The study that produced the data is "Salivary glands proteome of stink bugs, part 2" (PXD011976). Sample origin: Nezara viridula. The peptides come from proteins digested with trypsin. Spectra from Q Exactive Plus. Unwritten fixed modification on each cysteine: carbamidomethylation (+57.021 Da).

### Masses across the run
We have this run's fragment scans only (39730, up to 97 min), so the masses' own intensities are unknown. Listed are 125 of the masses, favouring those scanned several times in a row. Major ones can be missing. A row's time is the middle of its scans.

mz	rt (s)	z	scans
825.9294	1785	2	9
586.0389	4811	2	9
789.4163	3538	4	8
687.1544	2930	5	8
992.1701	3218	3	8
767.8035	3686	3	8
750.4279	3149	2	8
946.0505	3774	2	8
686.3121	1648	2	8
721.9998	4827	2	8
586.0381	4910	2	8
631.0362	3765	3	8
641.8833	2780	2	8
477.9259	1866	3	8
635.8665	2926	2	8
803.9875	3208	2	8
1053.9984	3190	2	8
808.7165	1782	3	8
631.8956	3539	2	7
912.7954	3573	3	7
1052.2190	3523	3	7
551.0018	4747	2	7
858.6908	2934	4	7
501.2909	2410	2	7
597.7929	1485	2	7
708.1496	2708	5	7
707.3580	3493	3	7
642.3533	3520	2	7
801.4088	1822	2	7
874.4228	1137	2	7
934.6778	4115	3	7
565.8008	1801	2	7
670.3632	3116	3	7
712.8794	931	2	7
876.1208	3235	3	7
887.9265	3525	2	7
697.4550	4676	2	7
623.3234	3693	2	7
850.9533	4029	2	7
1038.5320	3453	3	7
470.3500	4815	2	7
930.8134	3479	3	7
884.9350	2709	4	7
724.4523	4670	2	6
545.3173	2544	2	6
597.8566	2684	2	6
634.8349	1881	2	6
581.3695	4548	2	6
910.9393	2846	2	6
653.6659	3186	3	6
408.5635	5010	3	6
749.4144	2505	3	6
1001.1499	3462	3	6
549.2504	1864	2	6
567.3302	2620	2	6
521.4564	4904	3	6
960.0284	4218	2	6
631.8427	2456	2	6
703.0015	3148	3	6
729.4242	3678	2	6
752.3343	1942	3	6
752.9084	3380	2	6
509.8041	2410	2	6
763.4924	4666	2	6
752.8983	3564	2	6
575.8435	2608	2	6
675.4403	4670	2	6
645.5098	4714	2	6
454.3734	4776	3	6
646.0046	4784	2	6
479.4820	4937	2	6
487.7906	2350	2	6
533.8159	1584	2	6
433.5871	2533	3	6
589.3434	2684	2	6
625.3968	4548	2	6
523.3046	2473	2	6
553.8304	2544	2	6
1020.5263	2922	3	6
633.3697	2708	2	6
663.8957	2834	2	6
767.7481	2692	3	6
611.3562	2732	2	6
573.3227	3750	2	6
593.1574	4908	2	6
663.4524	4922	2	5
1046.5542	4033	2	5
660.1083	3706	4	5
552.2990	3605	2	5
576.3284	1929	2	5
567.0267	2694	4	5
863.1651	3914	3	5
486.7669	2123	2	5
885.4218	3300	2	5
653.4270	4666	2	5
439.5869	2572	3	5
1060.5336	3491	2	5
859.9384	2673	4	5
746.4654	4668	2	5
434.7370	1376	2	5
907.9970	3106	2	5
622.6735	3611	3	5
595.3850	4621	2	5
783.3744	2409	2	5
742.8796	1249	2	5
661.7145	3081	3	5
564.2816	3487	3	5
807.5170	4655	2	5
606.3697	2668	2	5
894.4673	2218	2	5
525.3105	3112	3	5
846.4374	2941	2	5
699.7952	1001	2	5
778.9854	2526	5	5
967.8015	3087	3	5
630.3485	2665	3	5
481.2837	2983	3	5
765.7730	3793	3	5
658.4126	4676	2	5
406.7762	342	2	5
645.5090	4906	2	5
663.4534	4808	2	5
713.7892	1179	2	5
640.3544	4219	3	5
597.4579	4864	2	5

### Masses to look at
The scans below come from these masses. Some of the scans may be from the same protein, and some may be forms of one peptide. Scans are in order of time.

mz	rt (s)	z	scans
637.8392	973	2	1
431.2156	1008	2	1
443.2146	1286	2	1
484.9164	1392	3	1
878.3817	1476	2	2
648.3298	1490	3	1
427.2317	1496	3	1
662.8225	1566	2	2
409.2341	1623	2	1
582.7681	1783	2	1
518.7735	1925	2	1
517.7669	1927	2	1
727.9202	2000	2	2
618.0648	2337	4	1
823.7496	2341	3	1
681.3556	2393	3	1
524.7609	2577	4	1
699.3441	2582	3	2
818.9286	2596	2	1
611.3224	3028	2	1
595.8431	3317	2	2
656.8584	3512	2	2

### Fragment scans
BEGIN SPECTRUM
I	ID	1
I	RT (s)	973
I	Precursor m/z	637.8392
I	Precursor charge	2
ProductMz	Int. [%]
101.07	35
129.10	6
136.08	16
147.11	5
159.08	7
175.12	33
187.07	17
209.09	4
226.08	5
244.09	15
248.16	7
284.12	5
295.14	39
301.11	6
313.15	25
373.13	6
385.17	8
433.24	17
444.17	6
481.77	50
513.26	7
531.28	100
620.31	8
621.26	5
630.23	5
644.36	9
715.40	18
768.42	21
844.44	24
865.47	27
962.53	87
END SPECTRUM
Identified fragments: no assignments
Proposed peptide: no reliable match

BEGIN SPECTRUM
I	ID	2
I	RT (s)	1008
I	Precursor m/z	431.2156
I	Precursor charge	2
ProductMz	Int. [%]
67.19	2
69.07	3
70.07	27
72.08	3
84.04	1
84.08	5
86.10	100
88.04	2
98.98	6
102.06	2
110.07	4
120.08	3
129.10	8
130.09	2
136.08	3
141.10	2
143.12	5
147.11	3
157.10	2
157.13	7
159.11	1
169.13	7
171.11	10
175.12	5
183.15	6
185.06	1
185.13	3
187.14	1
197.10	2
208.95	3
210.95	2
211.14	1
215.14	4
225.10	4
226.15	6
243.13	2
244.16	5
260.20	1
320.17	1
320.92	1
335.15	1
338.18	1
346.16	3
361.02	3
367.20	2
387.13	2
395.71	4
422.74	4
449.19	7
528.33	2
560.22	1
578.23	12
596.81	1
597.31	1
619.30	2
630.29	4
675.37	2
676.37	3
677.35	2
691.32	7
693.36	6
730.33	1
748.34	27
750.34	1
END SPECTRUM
Identified fragments: {"y(1) +R": 175.12, "y(2) +C": 335.15, "y(3) +N": 449.19, "y(4) +E": 578.23, "y(5) +L": 691.32, "y(5)++": 346.16, "y(6) +G": 748.34, "b(2) +IG": 171.11, "y(4)-H2O": 560.22, "y(6)-H2O": 730.33, "a(2)": 143.12, "int(LE-CO)": 215.14, "int(LE)": 243.13, "imm E-H2O": 84.04, "imm L/I": 86.10, "imm E": 102.06}
Proposed peptide: IGLENCR
Posterior probability: 0.99
Protein: RNA helicase (NEZAVI_LOCUS8454, A0A9P0HBF6)

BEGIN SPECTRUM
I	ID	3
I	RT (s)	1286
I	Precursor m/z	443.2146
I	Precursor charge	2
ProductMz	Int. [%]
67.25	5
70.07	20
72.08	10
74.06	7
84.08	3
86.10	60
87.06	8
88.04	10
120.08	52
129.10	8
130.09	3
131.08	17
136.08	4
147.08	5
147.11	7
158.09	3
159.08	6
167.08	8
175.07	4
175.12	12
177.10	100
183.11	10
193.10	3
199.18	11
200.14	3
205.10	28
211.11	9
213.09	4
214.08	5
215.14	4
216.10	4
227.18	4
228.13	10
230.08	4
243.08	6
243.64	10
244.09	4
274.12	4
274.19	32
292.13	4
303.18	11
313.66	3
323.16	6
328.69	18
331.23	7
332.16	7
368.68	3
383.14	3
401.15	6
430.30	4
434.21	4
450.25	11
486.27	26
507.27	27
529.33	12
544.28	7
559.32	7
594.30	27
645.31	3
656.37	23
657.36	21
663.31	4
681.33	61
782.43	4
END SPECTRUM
Identified fragments: {"y(1) +R": 175.12, "y(3) +GA": 303.18, "y(4) +F": 450.25, "y(5) +G": 507.27, "y(6) +S": 594.30, "y(7) +S": 681.33, "b(2) +GF": 205.10, "b(3) +S": 292.13, "y(1)-NH3": 158.09, "y(7)-H2O": 663.31, "y(7)-H2O++": 332.16, "b(3)-H2O": 274.12, "a(2)": 177.10, "parent-H2O++": 434.21, "int(SS-CO)": 147.08, "int(SS)": 175.07, "imm F": 120.08}
Proposed peptide: GFSSGFGAR
Posterior probability: 0.99
Protein: RNA helicase (NEZAVI_LOCUS8454, A0A9P0HBF6)

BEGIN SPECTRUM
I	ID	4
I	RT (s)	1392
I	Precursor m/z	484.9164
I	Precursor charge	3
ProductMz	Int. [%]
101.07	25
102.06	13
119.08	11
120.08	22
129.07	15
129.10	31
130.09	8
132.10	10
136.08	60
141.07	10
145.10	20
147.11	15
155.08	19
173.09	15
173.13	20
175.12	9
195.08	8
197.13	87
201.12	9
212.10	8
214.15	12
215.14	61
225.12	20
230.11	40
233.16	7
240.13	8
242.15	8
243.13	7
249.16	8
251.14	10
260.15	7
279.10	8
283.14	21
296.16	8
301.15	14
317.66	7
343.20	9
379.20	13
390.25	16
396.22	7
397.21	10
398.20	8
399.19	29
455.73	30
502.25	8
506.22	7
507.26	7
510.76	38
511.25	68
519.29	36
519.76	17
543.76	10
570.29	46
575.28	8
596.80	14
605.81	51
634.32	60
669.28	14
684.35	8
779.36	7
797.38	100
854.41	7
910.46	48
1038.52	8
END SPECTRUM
Identified fragments: {"y(1) +K": 147.11, "y(3) +SR": 390.25, "y(4) +E": 519.29, "y(4)++": 260.15, "y(5) +D": 634.32, "y(5)++": 317.66, "y(6) +Y": 797.38, "y(6)++": 399.19, "y(7) +I": 910.46, "y(7)++": 455.73, "y(8) +Q": 1038.52, "y(8)++": 519.76, "y(9)++ +T": 570.29, "y(10)++ +A": 605.81, "b(2) +EL": 243.13, "y(1)-H2O": 129.10, "y(1)-NH3": 130.09, "y(4)-H2O++": 251.14, "y(6)-H2O": 779.36, "y(8)-H2O++": 510.76, "y(8)-NH3++": 511.25, "y(10)-H2O++": 596.80, "b(2)-H2O": 225.12, "b(3)-H2O": 296.16, "b(4)-H2O": 397.21, "a(1)": 102.06, "a(2)": 215.14, "int(AT-CO)": 145.10, "int(AT-H2O)": 155.08, "int(AT)": 173.09, "int(TQ-H2O)": 212.10, "int(QI-CO)": 214.15, "int(TQ)": 230.11, "int(QI)": 242.15, "int(YD)": 279.10, "int(ATQ-H2O)": 283.14, "int(ATQ)": 301.15, "int(TQI)": 343.20, "imm Q": 101.07, "imm Y": 136.08}
Proposed peptide: ELATQIYDESRK
Posterior probability: 0.99
Protein: RNA helicase (NEZAVI_LOCUS8454, A0A9P0HBF6)

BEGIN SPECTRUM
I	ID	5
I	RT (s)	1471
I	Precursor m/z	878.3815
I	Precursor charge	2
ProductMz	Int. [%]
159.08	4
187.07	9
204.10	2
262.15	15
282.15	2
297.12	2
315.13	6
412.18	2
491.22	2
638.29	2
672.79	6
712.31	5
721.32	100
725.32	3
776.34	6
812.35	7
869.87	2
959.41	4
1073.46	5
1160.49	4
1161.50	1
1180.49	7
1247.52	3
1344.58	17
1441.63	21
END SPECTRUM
Identified fragments: {"y(2) +SR": 262.15, "y(4) +ND": 491.22, "y(5) +F": 638.29, "y(6) +S": 725.32, "y(7) +S": 812.35, "y(8) +F": 959.41, "y(9) +N": 1073.46, "y(10) +S": 1160.49, "y(11) +S": 1247.52, "y(12) +P": 1344.58, "y(12)++": 672.79, "y(13) +P": 1441.63, "y(13)++": 721.32, "b(2) +GE": 187.07, "b(3) +Q": 315.13, "b(4) +P": 412.18, "y(13)-H2O++": 712.31, "y(14)-H2O++": 776.34, "b(3)-H2O": 297.12, "a(2)": 159.08, "parent-NH3++": 869.87, "int(PPS)": 282.15}
Proposed peptide: GEQPPSSNFSSFNDSR
Posterior probability: 0.99
Protein: RNA helicase (NEZAVI_LOCUS8454, A0A9P0HBF6)

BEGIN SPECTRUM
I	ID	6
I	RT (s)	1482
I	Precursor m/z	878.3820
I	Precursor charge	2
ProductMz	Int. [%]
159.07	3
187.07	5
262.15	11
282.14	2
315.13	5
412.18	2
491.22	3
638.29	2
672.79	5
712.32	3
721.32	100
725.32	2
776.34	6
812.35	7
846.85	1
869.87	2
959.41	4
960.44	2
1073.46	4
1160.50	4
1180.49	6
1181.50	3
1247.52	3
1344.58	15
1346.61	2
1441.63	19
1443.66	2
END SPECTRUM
The same precursor as scan 5 and at about the same time. Recurring here: that scan's y(8), y(9), y(10), y(11), y(12), y(12)++, y(13) and y(13)++.
Identified fragments: {"y(2) +SR": 262.15, "y(4) +ND": 491.22, "y(5) +F": 638.29, "y(6) +S": 725.32, "y(7) +S": 812.35, "y(8) +F": 959.41, "y(9) +N": 1073.46, "y(10) +S": 1160.50, "y(11) +S": 1247.52, "y(12) +P": 1344.58, "y(12)++": 672.79, "y(13) +P": 1441.63, "y(13)++": 721.32, "b(3) +GEQ": 315.13, "b(4) +P": 412.18, "y(13)-H2O++": 712.32, "y(14)-H2O++": 776.34, "parent-NH3++": 869.87}
Proposed peptide: GEQPPSSNFSSFNDSR
Posterior probability: 0.99
Protein: RNA helicase (NEZAVI_LOCUS8454, A0A9P0HBF6)

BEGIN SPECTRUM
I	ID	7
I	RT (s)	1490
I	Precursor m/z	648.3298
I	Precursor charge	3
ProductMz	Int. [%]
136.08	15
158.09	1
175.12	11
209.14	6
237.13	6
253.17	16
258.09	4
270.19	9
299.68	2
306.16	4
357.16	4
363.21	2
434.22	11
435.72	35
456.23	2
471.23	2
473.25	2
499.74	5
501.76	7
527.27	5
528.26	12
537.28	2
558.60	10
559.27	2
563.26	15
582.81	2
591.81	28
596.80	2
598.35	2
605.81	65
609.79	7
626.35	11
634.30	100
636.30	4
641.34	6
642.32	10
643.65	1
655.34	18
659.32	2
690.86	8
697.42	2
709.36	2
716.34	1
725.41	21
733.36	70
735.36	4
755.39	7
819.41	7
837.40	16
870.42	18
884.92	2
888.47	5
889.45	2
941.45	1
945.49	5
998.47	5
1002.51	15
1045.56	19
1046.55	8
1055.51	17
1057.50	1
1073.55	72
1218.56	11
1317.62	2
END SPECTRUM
Identified fragments: {"y(1) +R": 175.12, "y(2) +M": 306.16, "y(3) +Q": 434.22, "y(4) +E": 563.26, "y(5) +A": 634.30, "y(6) +V": 733.36, "y(7) +H": 870.42, "y(7)++": 435.72, "y(8)++ +A": 471.23, "y(9) +G": 998.47, "y(9)++": 499.74, "y(10) +G": 1055.51, "y(10)++": 528.26, "y(11) +Y": 1218.56, "y(11)++": 609.79, "y(12) +V": 1317.62, "y(12)++": 659.32, "y(15)++ +PCV": 837.40, "y(15)+++": 558.60, "b(2) +LR": 270.19, "b(4) +PC": 527.27, "b(5) +V": 626.35, "b(6) +V": 725.41, "b(6)++": 363.21, "b(7) +Y": 888.47, "b(8) +G": 945.49, "b(8)++": 473.25, "b(9) +G": 1002.51, "b(9)++": 501.76, "b(10) +A": 1073.55, "b(10)++": 537.28, "b(11)++ +H": 605.81, "b(12)++ +V": 655.34, "b(13)++ +A": 690.86, "b(14)++ +E": 755.39, "b(15)++ +Q": 819.41, "y(1)-NH3": 158.09, "y(6)-NH3": 716.34, "b(2)-NH3": 253.17, "b(11)-H2O++": 596.80, "a(5)": 598.35, "a(6)": 697.42, "a(10)": 1045.56, "parent-H2O+++": 642.32, "int(HV-CO)": 209.14, "int(HV)": 237.13, "int(PC)": 258.09, "int(PCV)": 357.16, "int(PCVV)": 456.23, "imm Y": 136.08}
Proposed peptide: LRPCVVYGGAHVAEQMR
Posterior probability: 0.99
Protein: RNA helicase (NEZAVI_LOCUS8454, A0A9P0HBF6)

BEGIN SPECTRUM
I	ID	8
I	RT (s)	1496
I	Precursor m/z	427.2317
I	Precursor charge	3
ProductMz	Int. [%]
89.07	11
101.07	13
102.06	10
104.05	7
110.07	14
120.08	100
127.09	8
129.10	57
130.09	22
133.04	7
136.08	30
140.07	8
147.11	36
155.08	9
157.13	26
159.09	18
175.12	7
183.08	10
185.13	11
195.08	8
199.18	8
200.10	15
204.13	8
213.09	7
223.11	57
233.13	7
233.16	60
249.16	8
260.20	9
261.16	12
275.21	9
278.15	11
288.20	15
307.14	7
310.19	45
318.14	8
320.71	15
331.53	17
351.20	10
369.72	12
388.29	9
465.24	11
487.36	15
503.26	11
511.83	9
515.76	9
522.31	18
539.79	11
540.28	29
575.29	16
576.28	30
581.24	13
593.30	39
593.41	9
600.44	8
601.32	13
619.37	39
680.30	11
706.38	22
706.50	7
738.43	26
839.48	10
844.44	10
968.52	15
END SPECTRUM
Identified fragments: {"y(1) +R": 175.12, "y(2) +L": 288.20, "y(4) +PH": 522.31, "y(5) +P": 619.37, "y(5)++": 310.19, "y(8)+++ +PYI": 331.53, "b(2)-H2O": 213.09, "a(1)": 102.06, "imm H": 110.07, "imm Y": 136.08}
Proposed peptide: ETGPYIPPHLR
Posterior probability: 0.70
Protein: RNA helicase (NEZAVI_LOCUS8454, A0A9P0HBF6), if the peptide is right

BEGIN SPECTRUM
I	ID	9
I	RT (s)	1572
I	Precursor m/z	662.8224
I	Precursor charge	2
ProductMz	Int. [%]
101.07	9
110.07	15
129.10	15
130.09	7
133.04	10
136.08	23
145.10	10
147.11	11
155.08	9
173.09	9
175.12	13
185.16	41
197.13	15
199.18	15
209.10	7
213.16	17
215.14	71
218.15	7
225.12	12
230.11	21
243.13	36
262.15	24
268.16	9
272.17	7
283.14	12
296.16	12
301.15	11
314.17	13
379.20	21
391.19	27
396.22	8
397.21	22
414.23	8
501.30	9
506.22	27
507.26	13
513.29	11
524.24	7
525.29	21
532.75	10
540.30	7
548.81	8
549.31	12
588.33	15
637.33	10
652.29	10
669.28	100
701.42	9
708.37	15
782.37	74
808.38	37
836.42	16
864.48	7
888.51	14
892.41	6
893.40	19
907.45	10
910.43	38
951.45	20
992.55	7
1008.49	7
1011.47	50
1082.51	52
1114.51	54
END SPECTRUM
Compared with scan 4, this peptide measures about 128.10 Da lighter. The peaks in common include that scan's b(2). Shifted by that mass: scan 4's y(3) to 262.15 (y(2) here), y(4) to 391.19 (y(3) here), y(5) to 506.22 (y(4) here), y(6) to 669.28 (y(5) here), y(7) to 782.37 (y(6) here).
Identified fragments: {"y(1) +R": 175.12, "y(2) +S": 262.15, "y(3) +E": 391.19, "y(4) +D": 506.22, "y(5) +Y": 669.28, "y(6) +I": 782.37, "y(7) +Q": 910.43, "y(8) +T": 1011.47, "y(9) +A": 1082.51, "b(2) +EL": 243.13, "b(3) +A": 314.17, "y(7)-H2O": 892.41, "y(7)-NH3": 893.40, "y(9)-H2O++": 532.75, "b(2)-H2O": 225.12, "b(3)-H2O": 296.16, "b(4)-H2O": 397.21, "a(2)": 215.14, "int(AT-CO)": 145.10, "int(AT-H2O)": 155.08, "int(AT)": 173.09, "int(TQ)": 230.11, "int(ATQ-H2O)": 283.14, "int(ATQ)": 301.15, "int(LATQ)": 414.23, "imm Q": 101.07, "imm Y": 136.08}
Proposed peptide: ELATQIYDESR
Posterior probability: 0.99
Protein: RNA helicase (NEZAVI_LOCUS8454, A0A9P0HBF6)
Looks chimeric with: DSSGNYLSPIGSK [z=2] - y(1) 147.11, y(5) 501.30, y(6) 588.33, y(7) 701.42, y(8) 864.48

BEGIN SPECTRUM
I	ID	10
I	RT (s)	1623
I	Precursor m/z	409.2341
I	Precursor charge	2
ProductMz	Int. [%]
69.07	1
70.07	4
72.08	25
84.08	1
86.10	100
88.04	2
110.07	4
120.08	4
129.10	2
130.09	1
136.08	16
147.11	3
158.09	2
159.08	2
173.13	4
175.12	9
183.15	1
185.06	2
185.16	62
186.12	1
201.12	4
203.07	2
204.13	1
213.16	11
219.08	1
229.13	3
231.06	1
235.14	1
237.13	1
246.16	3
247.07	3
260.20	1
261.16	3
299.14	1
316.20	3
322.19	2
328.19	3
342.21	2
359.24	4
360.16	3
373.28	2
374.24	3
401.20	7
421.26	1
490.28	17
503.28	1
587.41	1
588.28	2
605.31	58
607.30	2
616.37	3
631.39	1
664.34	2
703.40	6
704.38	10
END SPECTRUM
Identified fragments: {"y(1) +R": 175.12, "y(2) +A": 246.16, "y(3) +L": 359.24, "y(4) +M": 490.28, "y(5) +D": 605.31, "y(6) +V": 704.38, "b(2) +LV": 213.16, "b(3) +D": 328.19, "y(1)-NH3": 158.09, "y(2)-NH3": 229.13, "y(3)-NH3": 342.21, "y(5)-NH3": 588.28, "a(2)": 185.16, "int(DM-CO)": 219.08, "int(DM)": 247.07, "int(DML)": 360.16, "imm V": 72.08, "imm L/I": 86.10, "imm D": 88.04}
Proposed peptide: LVDMLAR
Posterior probability: 0.99
Protein: RNA helicase (NEZAVI_LOCUS8454, A0A9P0HBF6)

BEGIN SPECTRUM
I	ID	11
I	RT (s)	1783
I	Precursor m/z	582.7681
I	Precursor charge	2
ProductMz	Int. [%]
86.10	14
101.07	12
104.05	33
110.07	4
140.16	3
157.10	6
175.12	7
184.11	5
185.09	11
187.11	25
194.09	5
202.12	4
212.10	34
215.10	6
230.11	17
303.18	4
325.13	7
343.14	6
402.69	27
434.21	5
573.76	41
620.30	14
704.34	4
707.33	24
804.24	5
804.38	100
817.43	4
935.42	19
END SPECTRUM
Identified fragments: {"y(1) +R": 175.12, "y(2) +Q": 303.18, "y(3) +M": 434.21, "y(4) +W": 620.30, "y(5) +S": 707.33, "y(6) +P": 804.38, "y(6)++": 402.69, "y(7) +M": 935.42, "b(2) +QT": 230.11, "b(2)-H2O": 212.10, "b(3)-H2O": 343.14, "a(1)": 101.07, "a(2)": 202.12, "parent-H2O++": 573.76, "int(PS-CO)": 157.10, "int(PS)": 185.09, "imm M": 104.05}
Proposed peptide: QTMPSWMQR
Posterior probability: 0.99
Protein: RNA helicase (NEZAVI_LOCUS8454, A0A9P0HBF6)

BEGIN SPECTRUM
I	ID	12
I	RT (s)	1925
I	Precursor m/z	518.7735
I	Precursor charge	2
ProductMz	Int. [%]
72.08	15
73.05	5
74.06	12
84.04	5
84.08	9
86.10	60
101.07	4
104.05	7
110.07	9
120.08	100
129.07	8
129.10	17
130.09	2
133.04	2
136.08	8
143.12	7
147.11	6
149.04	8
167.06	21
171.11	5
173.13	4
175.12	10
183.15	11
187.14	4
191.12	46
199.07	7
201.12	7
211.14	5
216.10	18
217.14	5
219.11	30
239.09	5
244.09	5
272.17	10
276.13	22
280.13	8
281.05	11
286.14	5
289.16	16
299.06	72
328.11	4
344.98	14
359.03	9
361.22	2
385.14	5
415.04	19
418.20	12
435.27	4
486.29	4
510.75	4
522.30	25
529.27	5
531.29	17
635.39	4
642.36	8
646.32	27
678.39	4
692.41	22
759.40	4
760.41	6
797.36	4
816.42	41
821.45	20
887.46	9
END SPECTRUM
Identified fragments: {"y(1) +R": 175.12, "y(3) +GG": 289.16, "y(4) +E": 418.20, "y(5) +L": 531.29, "y(6) +D": 646.32, "y(7) +L": 759.40, "y(8) +G": 816.42, "y(9) +A": 887.46, "b(2) +FA": 219.11, "b(3) +G": 276.13, "a(2)": 191.12, "int(AG-CO)": 101.07, "int(AG)": 129.07, "int(GL-CO)": 143.12, "int(GL)": 171.11, "int(EGG)": 244.09, "int(GLD)": 286.14, "imm E-H2O": 84.04, "imm L/I": 86.10, "imm F": 120.08, "y(7) iso1": 760.41}
Proposed peptide: FAGLDLEGGR via the M+2 peak
Posterior probability: 0.90
Protein: RNA helicase (NEZAVI_LOCUS8454, A0A9P0HBF6)

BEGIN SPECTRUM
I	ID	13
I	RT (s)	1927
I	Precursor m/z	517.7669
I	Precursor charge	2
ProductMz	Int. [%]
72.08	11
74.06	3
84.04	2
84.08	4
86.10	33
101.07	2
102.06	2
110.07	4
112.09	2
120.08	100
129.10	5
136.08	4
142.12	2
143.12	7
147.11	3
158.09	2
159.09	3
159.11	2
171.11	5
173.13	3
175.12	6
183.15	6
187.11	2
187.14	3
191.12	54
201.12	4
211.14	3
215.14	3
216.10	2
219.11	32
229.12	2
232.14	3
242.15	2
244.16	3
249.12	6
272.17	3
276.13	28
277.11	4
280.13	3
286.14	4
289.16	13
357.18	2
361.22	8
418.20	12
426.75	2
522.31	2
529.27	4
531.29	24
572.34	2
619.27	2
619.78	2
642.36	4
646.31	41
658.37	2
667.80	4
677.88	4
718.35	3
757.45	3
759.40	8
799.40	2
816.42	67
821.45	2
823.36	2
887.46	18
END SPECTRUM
Identified fragments: {"y(1) +R": 175.12, "y(2) +G": 232.14, "y(3) +G": 289.16, "y(4) +E": 418.20, "y(5) +L": 531.29, "y(6) +D": 646.31, "y(7) +L": 759.40, "y(8) +G": 816.42, "y(9) +A": 887.46, "b(2) +FA": 219.11, "b(3) +G": 276.13, "y(1)-NH3": 158.09, "y(8)-NH3": 799.40, "a(2)": 191.12, "int(GL-CO)": 143.12, "int(GL)": 171.11, "int(LD-CO)": 201.12, "int(LD)": 229.12, "int(AGL)": 242.15, "int(GLD)": 286.14, "int(AGLD)": 357.18, "imm E-H2O": 84.04, "imm L/I": 86.10, "imm E": 102.06, "imm R-NH3": 112.09, "imm F": 120.08}
Proposed peptide: FAGLDLEGGR
Posterior probability: 0.99
Protein: RNA helicase (NEZAVI_LOCUS8454, A0A9P0HBF6)

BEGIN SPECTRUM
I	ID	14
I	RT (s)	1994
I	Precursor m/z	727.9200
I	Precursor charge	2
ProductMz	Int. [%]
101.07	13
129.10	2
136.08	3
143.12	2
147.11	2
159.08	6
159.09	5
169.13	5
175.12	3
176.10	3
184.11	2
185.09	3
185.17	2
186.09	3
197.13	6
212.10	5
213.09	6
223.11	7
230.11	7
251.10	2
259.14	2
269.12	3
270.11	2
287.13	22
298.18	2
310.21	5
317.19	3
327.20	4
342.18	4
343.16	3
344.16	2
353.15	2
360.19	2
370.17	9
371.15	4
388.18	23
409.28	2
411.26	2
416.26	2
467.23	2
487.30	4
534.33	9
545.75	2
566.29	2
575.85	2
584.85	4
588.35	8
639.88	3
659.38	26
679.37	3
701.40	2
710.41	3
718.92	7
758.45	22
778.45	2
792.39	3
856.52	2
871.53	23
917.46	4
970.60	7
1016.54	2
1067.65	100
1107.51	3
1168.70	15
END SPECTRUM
Identified fragments: {"y(1) +R": 175.12, "y(3) +AA": 317.19, "y(4) +V": 416.26, "y(5) +A": 487.30, "y(6) +T": 588.35, "y(7) +A": 659.38, "y(8) +V": 758.45, "y(9) +L": 871.53, "y(10) +V": 970.60, "y(11) +P": 1067.65, "y(11)++": 534.33, "y(12) +T": 1168.70, "y(12)++": 584.85, "b(2) +TG": 159.08, "b(3) +Q": 287.13, "b(4) +T": 388.18, "y(12)-H2O++": 575.85, "y(13)-H2O++": 639.88, "b(3)-H2O": 269.12, "b(3)-NH3": 270.11, "b(4)-H2O": 370.17, "b(4)-NH3": 371.15, "b(5)-H2O": 467.23, "b(6)-H2O": 566.29, "b(7)-H2O": 679.37, "b(8)-H2O": 778.45, "a(3)": 259.14, "a(4)": 360.19, "parent-H2O++": 718.92, "int(PV-CO)": 169.13, "int(GQ)": 186.09, "int(PV)": 197.13, "int(QT-H2O)": 212.10, "int(QT)": 230.11, "int(TPV)": 298.18, "int(PVL)": 310.21, "int(TPVL)": 411.26, "imm Q": 101.07}
Proposed peptide: TGQTPVLVATAVAAR
Posterior probability: 0.99
Protein: RNA helicase (NEZAVI_LOCUS8454, A0A9P0HBF6)

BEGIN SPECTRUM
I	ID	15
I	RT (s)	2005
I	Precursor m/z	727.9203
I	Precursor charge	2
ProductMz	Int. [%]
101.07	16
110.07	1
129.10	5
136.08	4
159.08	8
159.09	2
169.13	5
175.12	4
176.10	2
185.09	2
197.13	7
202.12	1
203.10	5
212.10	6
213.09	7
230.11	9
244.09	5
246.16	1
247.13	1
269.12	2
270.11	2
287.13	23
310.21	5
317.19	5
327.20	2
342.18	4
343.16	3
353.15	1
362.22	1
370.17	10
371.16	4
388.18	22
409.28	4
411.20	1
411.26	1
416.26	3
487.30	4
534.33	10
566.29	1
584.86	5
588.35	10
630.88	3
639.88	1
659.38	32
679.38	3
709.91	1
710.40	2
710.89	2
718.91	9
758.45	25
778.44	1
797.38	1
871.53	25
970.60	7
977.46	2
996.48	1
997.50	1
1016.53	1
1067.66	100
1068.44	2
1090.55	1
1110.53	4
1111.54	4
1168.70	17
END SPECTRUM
The same precursor as scan 14 and at about the same time. Recurring here: scan 14's y(7), y(8), y(9), y(10), y(11), y(11)++, y(12) and y(12)++.
Identified fragments: {"y(1) +R": 175.12, "y(2) +A": 246.16, "y(3) +A": 317.19, "y(4) +V": 416.26, "y(5) +A": 487.30, "y(6) +T": 588.35, "y(7) +A": 659.38, "y(8) +V": 758.45, "y(9) +L": 871.53, "y(10) +V": 970.60, "y(11) +P": 1067.66, "y(11)++": 534.33, "y(12) +T": 1168.70, "y(12)++": 584.86, "b(2) +TG": 159.08, "b(3) +Q": 287.13, "b(4) +T": 388.18, "y(13)-H2O++": 639.88, "b(3)-H2O": 269.12, "b(3)-NH3": 270.11, "b(4)-H2O": 370.17, "b(4)-NH3": 371.16, "b(6)-H2O": 566.29, "b(7)-H2O": 679.38, "b(8)-H2O": 778.44, "parent-H2O++": 718.91, "int(PV-CO)": 169.13, "int(PV)": 197.13, "int(QT-CO)": 202.12, "int(QT-H2O)": 212.10, "int(QT)": 230.11, "int(PVL)": 310.21, "int(PVLV)": 409.28, "int(TPVL)": 411.26, "imm Q": 101.07}
Proposed peptide: TGQTPVLVATAVAAR
Posterior probability: 0.99
Protein: RNA helicase (NEZAVI_LOCUS8454, A0A9P0HBF6)

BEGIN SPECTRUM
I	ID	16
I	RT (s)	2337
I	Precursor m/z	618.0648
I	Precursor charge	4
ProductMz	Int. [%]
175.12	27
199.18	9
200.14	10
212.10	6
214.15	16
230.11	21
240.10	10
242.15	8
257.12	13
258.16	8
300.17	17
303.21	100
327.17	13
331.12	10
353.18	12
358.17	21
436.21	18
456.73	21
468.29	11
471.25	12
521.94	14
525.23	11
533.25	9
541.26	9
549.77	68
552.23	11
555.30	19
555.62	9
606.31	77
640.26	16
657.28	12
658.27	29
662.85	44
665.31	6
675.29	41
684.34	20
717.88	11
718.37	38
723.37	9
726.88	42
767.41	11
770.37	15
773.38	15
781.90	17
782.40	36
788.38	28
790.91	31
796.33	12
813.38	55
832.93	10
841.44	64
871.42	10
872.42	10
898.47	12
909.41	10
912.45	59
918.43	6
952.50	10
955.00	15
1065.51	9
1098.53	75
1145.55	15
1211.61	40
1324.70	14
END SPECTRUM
Identified fragments: {"y(1) +R": 175.12, "y(2) +K": 303.21, "y(4) +HD": 555.30, "y(5) +E": 684.34, "y(6) +E": 813.38, "y(7) +V": 912.45, "y(7)++": 456.73, "y(8) +W": 1098.53, "y(8)++": 549.77, "y(9) +I": 1211.61, "y(9)++": 606.31, "y(10) +I": 1324.70, "y(10)++": 662.85, "y(11)++ +Q": 726.88, "y(12)++ +Q": 790.91, "y(13)++ +T": 841.44, "y(15)++ +NI": 955.00, "b(7)": 675.29, "b(8) +I": 788.38, "b(11) +TQQ": 1145.55, "y(8)-NH3++": 541.26, "y(11)-H2O++": 717.88, "y(11)-NH3++": 718.37, "y(12)-H2O++": 781.90, "y(12)-NH3++": 782.40, "y(13)-NH3++": 832.93, "b(4)-H2O": 327.17, "b(7)-H2O": 657.28, "b(7)-NH3": 658.27, "b(8)-H2O": 770.37, "b(9)-H2O": 871.42, "int(TQ-H2O)": 212.10, "int(QI-CO)": 214.15, "int(TQ)": 230.11, "int(QI)": 242.15, "int(QQ)": 257.12, "int(IW)": 300.17, "int(SEN)": 331.12, "int(TQQ)": 358.17, "int(ITQQ)": 471.25, "b(9)-H2O iso1": 872.42}
Proposed peptide: VGSTSENITQQIIWVEEHDKR
Posterior probability: 0.99
Protein: RNA helicase (NEZAVI_LOCUS8454, A0A9P0HBF6)

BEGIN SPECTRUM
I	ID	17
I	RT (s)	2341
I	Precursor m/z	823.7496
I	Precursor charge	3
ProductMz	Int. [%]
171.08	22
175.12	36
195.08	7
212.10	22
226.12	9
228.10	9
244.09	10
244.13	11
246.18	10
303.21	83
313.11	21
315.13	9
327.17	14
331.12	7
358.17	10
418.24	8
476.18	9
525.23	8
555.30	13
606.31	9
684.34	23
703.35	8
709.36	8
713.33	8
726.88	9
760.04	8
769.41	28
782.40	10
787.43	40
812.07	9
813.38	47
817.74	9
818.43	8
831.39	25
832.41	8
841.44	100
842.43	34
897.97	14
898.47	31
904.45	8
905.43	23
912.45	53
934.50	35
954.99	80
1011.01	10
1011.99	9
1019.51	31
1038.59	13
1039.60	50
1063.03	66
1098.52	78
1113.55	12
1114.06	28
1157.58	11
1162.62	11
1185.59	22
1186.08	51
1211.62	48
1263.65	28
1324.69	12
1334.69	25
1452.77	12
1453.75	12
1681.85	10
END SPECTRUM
The same neutral mass as scan 16, in a different charge state and at about the same time. Recurring here: scan 16's y(7), y(8), y(9), y(9)++, y(10), y(11)++, y(13)++ and y(15)++.
Identified fragments: {"y(1) +R": 175.12, "y(2) +K": 303.21, "y(3) +D": 418.24, "y(4) +H": 555.30, "y(5) +E": 684.34, "y(6) +E": 813.38, "y(7) +V": 912.45, "y(8) +W": 1098.52, "y(9) +I": 1211.62, "y(9)++": 606.31, "y(10) +I": 1324.69, "y(11) +Q": 1452.77, "y(11)++": 726.88, "y(13) +TQ": 1681.85, "y(13)++": 841.44, "y(14)++ +I": 897.97, "y(15)++ +N": 954.99, "y(16)++ +E": 1019.51, "y(17)++ +S": 1063.03, "y(18)++ +T": 1113.55, "y(20)++ +GS": 1185.59, "b(3) +VGS": 244.13, "y(12)-NH3++": 782.40, "y(16)-NH3++": 1011.01, "b(3)-H2O": 226.12, "b(4)-H2O": 327.17, "parent-H2O+++": 817.74, "int(EN)": 244.09, "int(SEN-H2O)": 313.11, "int(SEN)": 331.12, "int(TQQ)": 358.17, "y(18)++ iso1": 1114.06, "y(20)++ iso1": 1186.08}
Proposed peptide: VGSTSENITQQIIWVEEHDKR
Posterior probability: 0.99
Protein: RNA helicase (NEZAVI_LOCUS8454, A0A9P0HBF6)
Looks chimeric with: NPTATDLFGQADAVVK [z=2] - b(2) 212.10, y(2) 246.18, y(8) 787.43, y(9) 934.50, y(12) 1263.65, y(13) 1334.69

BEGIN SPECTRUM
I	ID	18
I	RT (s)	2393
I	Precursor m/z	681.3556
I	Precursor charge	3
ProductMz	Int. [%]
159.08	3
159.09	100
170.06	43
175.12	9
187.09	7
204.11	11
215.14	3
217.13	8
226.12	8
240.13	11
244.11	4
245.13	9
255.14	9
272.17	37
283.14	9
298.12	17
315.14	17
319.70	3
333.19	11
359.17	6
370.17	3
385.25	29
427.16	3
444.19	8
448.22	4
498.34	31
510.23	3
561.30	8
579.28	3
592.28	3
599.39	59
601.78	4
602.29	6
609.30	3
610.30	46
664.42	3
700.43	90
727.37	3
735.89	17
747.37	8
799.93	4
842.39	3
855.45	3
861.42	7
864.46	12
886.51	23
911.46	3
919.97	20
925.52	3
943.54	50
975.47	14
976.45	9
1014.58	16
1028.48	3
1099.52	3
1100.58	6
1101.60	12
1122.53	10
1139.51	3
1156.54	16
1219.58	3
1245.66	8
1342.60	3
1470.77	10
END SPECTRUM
Identified fragments: {"y(1) +R": 175.12, "y(2) +P": 272.17, "y(3) +L": 385.25, "y(4) +L": 498.34, "y(5) +T": 599.39, "y(6) +T": 700.43, "y(7) +W": 886.51, "y(8) +G": 943.54, "y(9) +A": 1014.58, "y(10) +S": 1101.60, "y(12) +GS": 1245.66, "y(14) +PQ": 1470.77, "y(14)++": 735.89, "y(15)++ +K": 799.93, "y(16)++ +E": 864.46, "b(2) +WQ": 315.14, "b(3) +E": 444.19, "b(9)": 1028.48, "b(10) +A": 1099.52, "b(11) +G": 1156.54, "b(12) +W": 1342.60, "y(2)-NH3": 255.14, "y(8)-H2O": 925.52, "y(14)-NH3++": 727.37, "y(16)-H2O++": 855.45, "y(17)-NH3++": 919.97, "b(2)-NH3": 298.12, "b(3)-NH3": 427.16, "b(11)-NH3": 1139.51, "int(SA)": 159.08, "int(TL)": 215.14, "int(PQ)": 226.12, "int(GW)": 244.11, "int(PQG)": 283.14, "int(PQGS)": 370.17, "imm W": 159.09}
Proposed peptide: WQEKPQGSSAGWTTLLPR
Posterior probability: 0.99
Protein: RNA helicase (NEZAVI_LOCUS8454, A0A9P0HBF6)

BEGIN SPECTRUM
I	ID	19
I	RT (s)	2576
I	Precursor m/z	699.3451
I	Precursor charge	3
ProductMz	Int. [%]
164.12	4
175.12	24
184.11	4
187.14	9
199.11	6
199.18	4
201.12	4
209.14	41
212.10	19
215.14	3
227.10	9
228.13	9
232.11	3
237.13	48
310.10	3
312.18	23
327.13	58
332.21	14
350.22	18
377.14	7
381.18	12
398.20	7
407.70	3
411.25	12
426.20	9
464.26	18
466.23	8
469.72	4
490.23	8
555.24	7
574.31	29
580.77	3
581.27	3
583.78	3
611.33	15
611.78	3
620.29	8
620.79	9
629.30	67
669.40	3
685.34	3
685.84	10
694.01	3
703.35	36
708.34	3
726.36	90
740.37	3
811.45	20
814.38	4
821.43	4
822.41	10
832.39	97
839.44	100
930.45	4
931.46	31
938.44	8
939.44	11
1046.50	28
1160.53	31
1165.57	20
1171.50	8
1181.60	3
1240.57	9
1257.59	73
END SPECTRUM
Identified fragments: {"y(1) +R": 175.12, "y(2) +H": 312.18, "y(3) +V": 411.25, "y(4) +Y": 574.31, "y(5) +E": 703.35, "y(6) +E": 832.39, "y(7) +V": 931.46, "y(7)++": 466.23, "y(8) +D": 1046.50, "y(9) +N": 1160.53, "y(9)++": 580.77, "y(10) +P": 1257.59, "y(10)++": 629.30, "y(11)++ +L": 685.84, "y(15)++": 930.45, "b(2) +HV": 237.13, "b(3) +I": 350.22, "b(4) +N": 464.26, "b(5) +F": 611.33, "b(6) +D": 726.36, "b(7) +L": 839.44, "b(10) +PND": 1165.57, "y(5)-H2O": 685.34, "y(6)-H2O": 814.38, "y(6)-H2O++": 407.70, "y(10)-NH3": 1240.57, "y(10)-H2O++": 620.29, "y(10)-NH3++": 620.79, "b(3)-H2O": 332.21, "b(7)-H2O": 821.43, "b(7)-NH3": 822.41, "a(2)": 209.14, "a(7)": 811.45, "int(PN-CO)": 184.11, "int(PN)": 212.10, "int(IN)": 228.13, "int(PND)": 327.13, "int(NFD)": 377.14, "int(PNDV)": 426.20, "int(INFD)": 490.23, "int(PNDVE)": 555.24, "y(9)++ iso1": 581.27}
Proposed peptide: HVINFDLPNDVEEYVHR
Posterior probability: 0.99
Protein: RNA helicase (NEZAVI_LOCUS8454, A0A9P0HBF6)

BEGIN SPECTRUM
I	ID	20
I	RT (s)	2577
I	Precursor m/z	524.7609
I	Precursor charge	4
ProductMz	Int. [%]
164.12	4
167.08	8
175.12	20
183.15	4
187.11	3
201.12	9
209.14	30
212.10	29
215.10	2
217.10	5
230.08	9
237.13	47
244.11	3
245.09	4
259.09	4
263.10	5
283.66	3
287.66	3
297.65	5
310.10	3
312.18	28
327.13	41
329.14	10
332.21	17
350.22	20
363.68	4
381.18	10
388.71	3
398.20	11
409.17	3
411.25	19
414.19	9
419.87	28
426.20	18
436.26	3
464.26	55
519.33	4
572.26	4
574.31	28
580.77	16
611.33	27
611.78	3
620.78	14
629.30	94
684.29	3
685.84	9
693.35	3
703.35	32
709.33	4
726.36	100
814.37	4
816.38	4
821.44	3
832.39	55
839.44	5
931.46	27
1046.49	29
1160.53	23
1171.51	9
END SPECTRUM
Same neutral mass as scan 19, at another charge and at about the same time. Shared peaks include scan 19's y(5), y(6), y(7), y(8), y(9), y(9)++, y(10)++ and y(11)++.
Identified fragments: {"y(1) +R": 175.12, "y(2) +H": 312.18, "y(3) +V": 411.25, "y(4) +Y": 574.31, "y(4)++": 287.66, "y(5) +E": 703.35, "y(6) +E": 832.39, "y(7) +V": 931.46, "y(8) +D": 1046.49, "y(9) +N": 1160.53, "y(9)++": 580.77, "y(10)++ +P": 629.30, "y(10)+++": 419.87, "y(11)++ +L": 685.84, "b(2) +HV": 237.13, "b(3) +I": 350.22, "b(4) +N": 464.26, "b(5) +F": 611.33, "b(6) +D": 726.36, "b(6)++": 363.68, "b(7) +L": 839.44, "y(9)-NH3++": 572.26, "y(10)-NH3++": 620.78, "b(3)-H2O": 332.21, "b(5)-NH3++": 297.65, "b(6)-NH3": 709.33, "b(7)-H2O": 821.44, "a(2)": 209.14, "a(4)": 436.26, "int(DV-CO)": 187.11, "int(PN)": 212.10, "int(DV)": 215.10, "int(ND)": 230.08, "int(EE)": 259.09, "int(FD)": 263.10, "int(PND)": 327.13, "int(NDV)": 329.14, "int(PNDV)": 426.20}
Proposed peptide: HVINFDLPNDVEEYVHR
Posterior probability: 0.99
Protein: RNA helicase (NEZAVI_LOCUS8454, A0A9P0HBF6)

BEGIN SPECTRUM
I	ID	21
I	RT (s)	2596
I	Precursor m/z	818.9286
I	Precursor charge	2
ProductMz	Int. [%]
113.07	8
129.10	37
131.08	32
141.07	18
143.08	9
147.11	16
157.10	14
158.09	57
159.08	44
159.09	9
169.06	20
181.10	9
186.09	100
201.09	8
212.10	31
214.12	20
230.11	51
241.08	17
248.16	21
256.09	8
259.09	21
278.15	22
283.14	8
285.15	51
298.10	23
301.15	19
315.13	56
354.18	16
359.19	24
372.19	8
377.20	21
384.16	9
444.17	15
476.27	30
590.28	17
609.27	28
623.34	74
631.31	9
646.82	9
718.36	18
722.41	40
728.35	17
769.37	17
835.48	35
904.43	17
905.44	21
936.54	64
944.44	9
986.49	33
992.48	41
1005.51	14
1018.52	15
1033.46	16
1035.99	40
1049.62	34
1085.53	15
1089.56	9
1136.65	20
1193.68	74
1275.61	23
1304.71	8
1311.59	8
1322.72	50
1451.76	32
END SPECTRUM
Identified fragments: {"y(1) +K": 147.11, "y(2) +T": 248.16, "y(3) +E": 377.20, "y(4) +V": 476.27, "y(5) +F": 623.34, "y(6) +V": 722.41, "y(7) +L": 835.48, "y(8) +T": 936.54, "y(9) +L": 1049.62, "y(10) +S": 1136.65, "y(11) +G": 1193.68, "y(12) +E": 1322.72, "y(13) +E": 1451.76, "b(2) +NA": 186.09, "b(3) +E": 315.13, "b(4) +E": 444.17, "y(1)-H2O": 129.10, "y(3)-H2O": 359.19, "y(12)-H2O": 1304.71, "b(2)-NH3": 169.06, "b(3)-NH3": 298.10, "a(2)": 158.09, "int(AE)": 201.09, "int(EE-H2O)": 241.08, "int(EE)": 259.09}
Proposed peptide: NAEEGSLTLVFVETK
Posterior probability: 0.99
Protein: RNA helicase (NEZAVI_LOCUS8454, A0A9P0HBF6)

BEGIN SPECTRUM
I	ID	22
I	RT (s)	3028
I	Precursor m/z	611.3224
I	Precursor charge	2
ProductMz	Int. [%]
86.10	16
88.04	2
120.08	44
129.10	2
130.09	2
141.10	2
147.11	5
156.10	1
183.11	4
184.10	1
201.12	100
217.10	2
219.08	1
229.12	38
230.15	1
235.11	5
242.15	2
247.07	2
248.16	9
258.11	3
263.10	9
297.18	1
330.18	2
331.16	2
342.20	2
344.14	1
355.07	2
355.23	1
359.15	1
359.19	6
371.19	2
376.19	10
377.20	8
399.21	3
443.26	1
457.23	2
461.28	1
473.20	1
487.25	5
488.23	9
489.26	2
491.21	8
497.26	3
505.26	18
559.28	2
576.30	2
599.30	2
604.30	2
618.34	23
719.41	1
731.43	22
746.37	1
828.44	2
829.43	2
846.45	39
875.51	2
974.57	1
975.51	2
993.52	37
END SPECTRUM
Identified fragments: {"y(1) +K": 147.11, "y(2) +T": 248.16, "y(3) +E": 377.20, "y(4) +Q": 505.26, "y(5) +I": 618.34, "y(6) +L": 731.43, "y(7) +D": 846.45, "y(8) +F": 993.52, "y(8)++": 497.26, "b(2) +DL": 229.12, "b(3) +F": 376.19, "b(4) +D": 491.21, "b(5) +L": 604.30, "y(1)-H2O": 129.10, "y(1)-NH3": 130.09, "y(2)-H2O": 230.15, "y(3)-H2O": 359.19, "y(4)-H2O": 487.25, "y(4)-NH3": 488.23, "y(7)-H2O": 828.44, "y(7)-NH3": 829.43, "y(8)-H2O": 975.51, "b(4)-H2O": 473.20, "a(1)": 88.04, "a(2)": 201.12, "a(5)": 576.30, "int(FD-CO)": 235.11, "int(IQ)": 242.15, "int(QE)": 258.11, "int(FD)": 263.10, "int(DLI)": 342.20, "int(LIQ)": 355.23, "int(QET)": 359.15, "int(IQE)": 371.19, "imm L/I": 86.10, "imm F": 120.08}
Proposed peptide: DLFDLIQETK
Posterior probability: 0.99
Protein: RNA helicase (NEZAVI_LOCUS8454, A0A9P0HBF6)

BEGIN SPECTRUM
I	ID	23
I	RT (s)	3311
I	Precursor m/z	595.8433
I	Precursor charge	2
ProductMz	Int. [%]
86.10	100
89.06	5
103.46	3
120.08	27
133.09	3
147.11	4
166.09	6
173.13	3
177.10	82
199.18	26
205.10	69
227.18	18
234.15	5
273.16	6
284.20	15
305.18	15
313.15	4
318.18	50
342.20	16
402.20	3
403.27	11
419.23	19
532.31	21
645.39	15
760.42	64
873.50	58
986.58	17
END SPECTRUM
Identified fragments: {"y(1) +K": 147.11, "y(2) +S": 234.15, "y(3) +A": 305.18, "y(4) +N": 419.23, "y(5) +L": 532.31, "y(6) +L": 645.39, "y(7) +D": 760.42, "y(8) +L": 873.50, "y(9) +L": 986.58, "b(2) +GF": 205.10, "b(3) +L": 318.18, "y(4)-NH3": 402.20, "a(2)": 177.10, "int(LL-CO)": 199.18, "int(LL)": 227.18, "int(LLD)": 342.20, "imm L/I": 86.10, "imm F": 120.08}
Proposed peptide: GFLLDLLNASK
Posterior probability: 0.99
Protein: RNA helicase (NEZAVI_LOCUS8454, A0A9P0HBF6)

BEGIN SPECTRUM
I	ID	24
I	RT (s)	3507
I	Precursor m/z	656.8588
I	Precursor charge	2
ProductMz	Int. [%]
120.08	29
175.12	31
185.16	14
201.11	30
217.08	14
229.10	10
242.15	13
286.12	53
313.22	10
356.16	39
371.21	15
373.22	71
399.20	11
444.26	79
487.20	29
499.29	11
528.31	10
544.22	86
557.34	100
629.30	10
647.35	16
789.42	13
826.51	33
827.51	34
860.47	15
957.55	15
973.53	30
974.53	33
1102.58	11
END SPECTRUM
Identified fragments: {"y(1) +R": 175.12, "y(3) +PT": 373.22, "y(4) +A": 444.26, "y(5) +L": 557.34, "y(8) +GLV": 826.51, "y(9) +M": 957.55, "b(3) +(pyro)-QFP": 356.16, "b(4) +M": 487.20, "b(5) +G": 544.22, "int(PM-CO)": 201.11, "int(PM)": 229.10, "int(PMG)": 286.12, "int(PMGL)": 399.20, "imm F": 120.08, "y(8) iso1": 827.51}
Proposed peptide: (pyro)-QFPMGLVLAPTR
Posterior probability: 0.99
Protein: RNA helicase (NEZAVI_LOCUS8454, A0A9P0HBF6)

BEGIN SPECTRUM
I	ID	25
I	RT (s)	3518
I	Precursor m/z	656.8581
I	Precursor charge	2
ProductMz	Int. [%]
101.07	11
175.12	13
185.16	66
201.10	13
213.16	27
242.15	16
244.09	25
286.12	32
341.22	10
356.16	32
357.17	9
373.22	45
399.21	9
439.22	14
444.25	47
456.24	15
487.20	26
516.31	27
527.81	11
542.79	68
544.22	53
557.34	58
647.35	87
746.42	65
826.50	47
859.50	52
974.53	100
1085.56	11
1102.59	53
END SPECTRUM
The same precursor as scan 24 and at about the same time. Recurring here: that scan's b(3), b(4), b(5), y(1), y(3), y(4), y(5) and y(8).
Identified fragments: {"y(1) +R": 175.12, "y(3) +PT": 373.22, "y(4) +A": 444.25, "y(5) +L": 557.34, "y(8) +GLV": 826.50, "y(10)++ +PM": 527.81, "b(3) +(pyro)-QFP": 356.16, "b(4) +M": 487.20, "b(5) +G": 544.22, "int(PMG)": 286.12, "int(PMGL)": 399.21, "imm Q": 101.07}
Proposed peptide: (pyro)-QFPMGLVLAPTR
Posterior probability: 0.99
Protein: RNA helicase (NEZAVI_LOCUS8454, A0A9P0HBF6)

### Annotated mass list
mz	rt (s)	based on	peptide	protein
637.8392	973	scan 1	unknown	-
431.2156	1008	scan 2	IGLENCR	RNA helicase (A0A9P0HBF6)
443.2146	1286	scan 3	GFSSGFGAR	RNA helicase (A0A9P0HBF6)
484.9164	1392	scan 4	ELATQIYDESRK	RNA helicase (A0A9P0HBF6)
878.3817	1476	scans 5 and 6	GEQPPSSNFSSFNDSR	RNA helicase (A0A9P0HBF6)
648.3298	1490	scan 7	LRPCVVYGGAHVAEQMR	RNA helicase (A0A9P0HBF6)
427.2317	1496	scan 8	ETGPYIPPHLR (uncertain)	RNA helicase (A0A9P0HBF6), if the peptide is right
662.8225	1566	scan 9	ELATQIYDESR	RNA helicase (A0A9P0HBF6)
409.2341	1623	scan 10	LVDMLAR	RNA helicase (A0A9P0HBF6)
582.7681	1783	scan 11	QTMPSWMQR	RNA helicase (A0A9P0HBF6)
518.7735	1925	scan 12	FAGLDLEGGR via the M+2 peak	RNA helicase (A0A9P0HBF6)
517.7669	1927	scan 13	FAGLDLEGGR	RNA helicase (A0A9P0HBF6)
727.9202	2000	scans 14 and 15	TGQTPVLVATAVAAR	RNA helicase (A0A9P0HBF6)
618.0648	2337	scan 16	VGSTSENITQQIIWVEEHDKR	RNA helicase (A0A9P0HBF6)
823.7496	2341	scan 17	VGSTSENITQQIIWVEEHDKR	RNA helicase (A0A9P0HBF6)
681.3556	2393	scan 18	WQEKPQGSSAGWTTLLPR	RNA helicase (A0A9P0HBF6)
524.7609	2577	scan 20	HVINFDLPNDVEEYVHR	RNA helicase (A0A9P0HBF6)
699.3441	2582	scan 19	HVINFDLPNDVEEYVHR	RNA helicase (A0A9P0HBF6)
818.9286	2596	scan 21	NAEEGSLTLVFVETK	RNA helicase (A0A9P0HBF6)
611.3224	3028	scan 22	DLFDLIQETK	RNA helicase (A0A9P0HBF6)
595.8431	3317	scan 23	GFLLDLLNASK	RNA helicase (A0A9P0HBF6)
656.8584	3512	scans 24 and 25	(pyro)-QFPMGLVLAPTR	RNA helicase (A0A9P0HBF6)

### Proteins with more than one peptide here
- Scans 2, 3, 4, 5, 6, 7, 9, 10, 11, 12, 13, 14, 15, 16, 17, 18, 19, 20, 21, 22, 23, 24 and 25: 17 peptides of RNA helicase (NEZAVI_LOCUS8454, A0A9P0HBF6). These scans cover residues 16-25, 46-61, 160-177, 293-316, 323-339, 355-361, 364-370, 436-482, 520-534, 543-559, 586-604 and 621-629 of its 699 residues. Scan 8 may belong here too.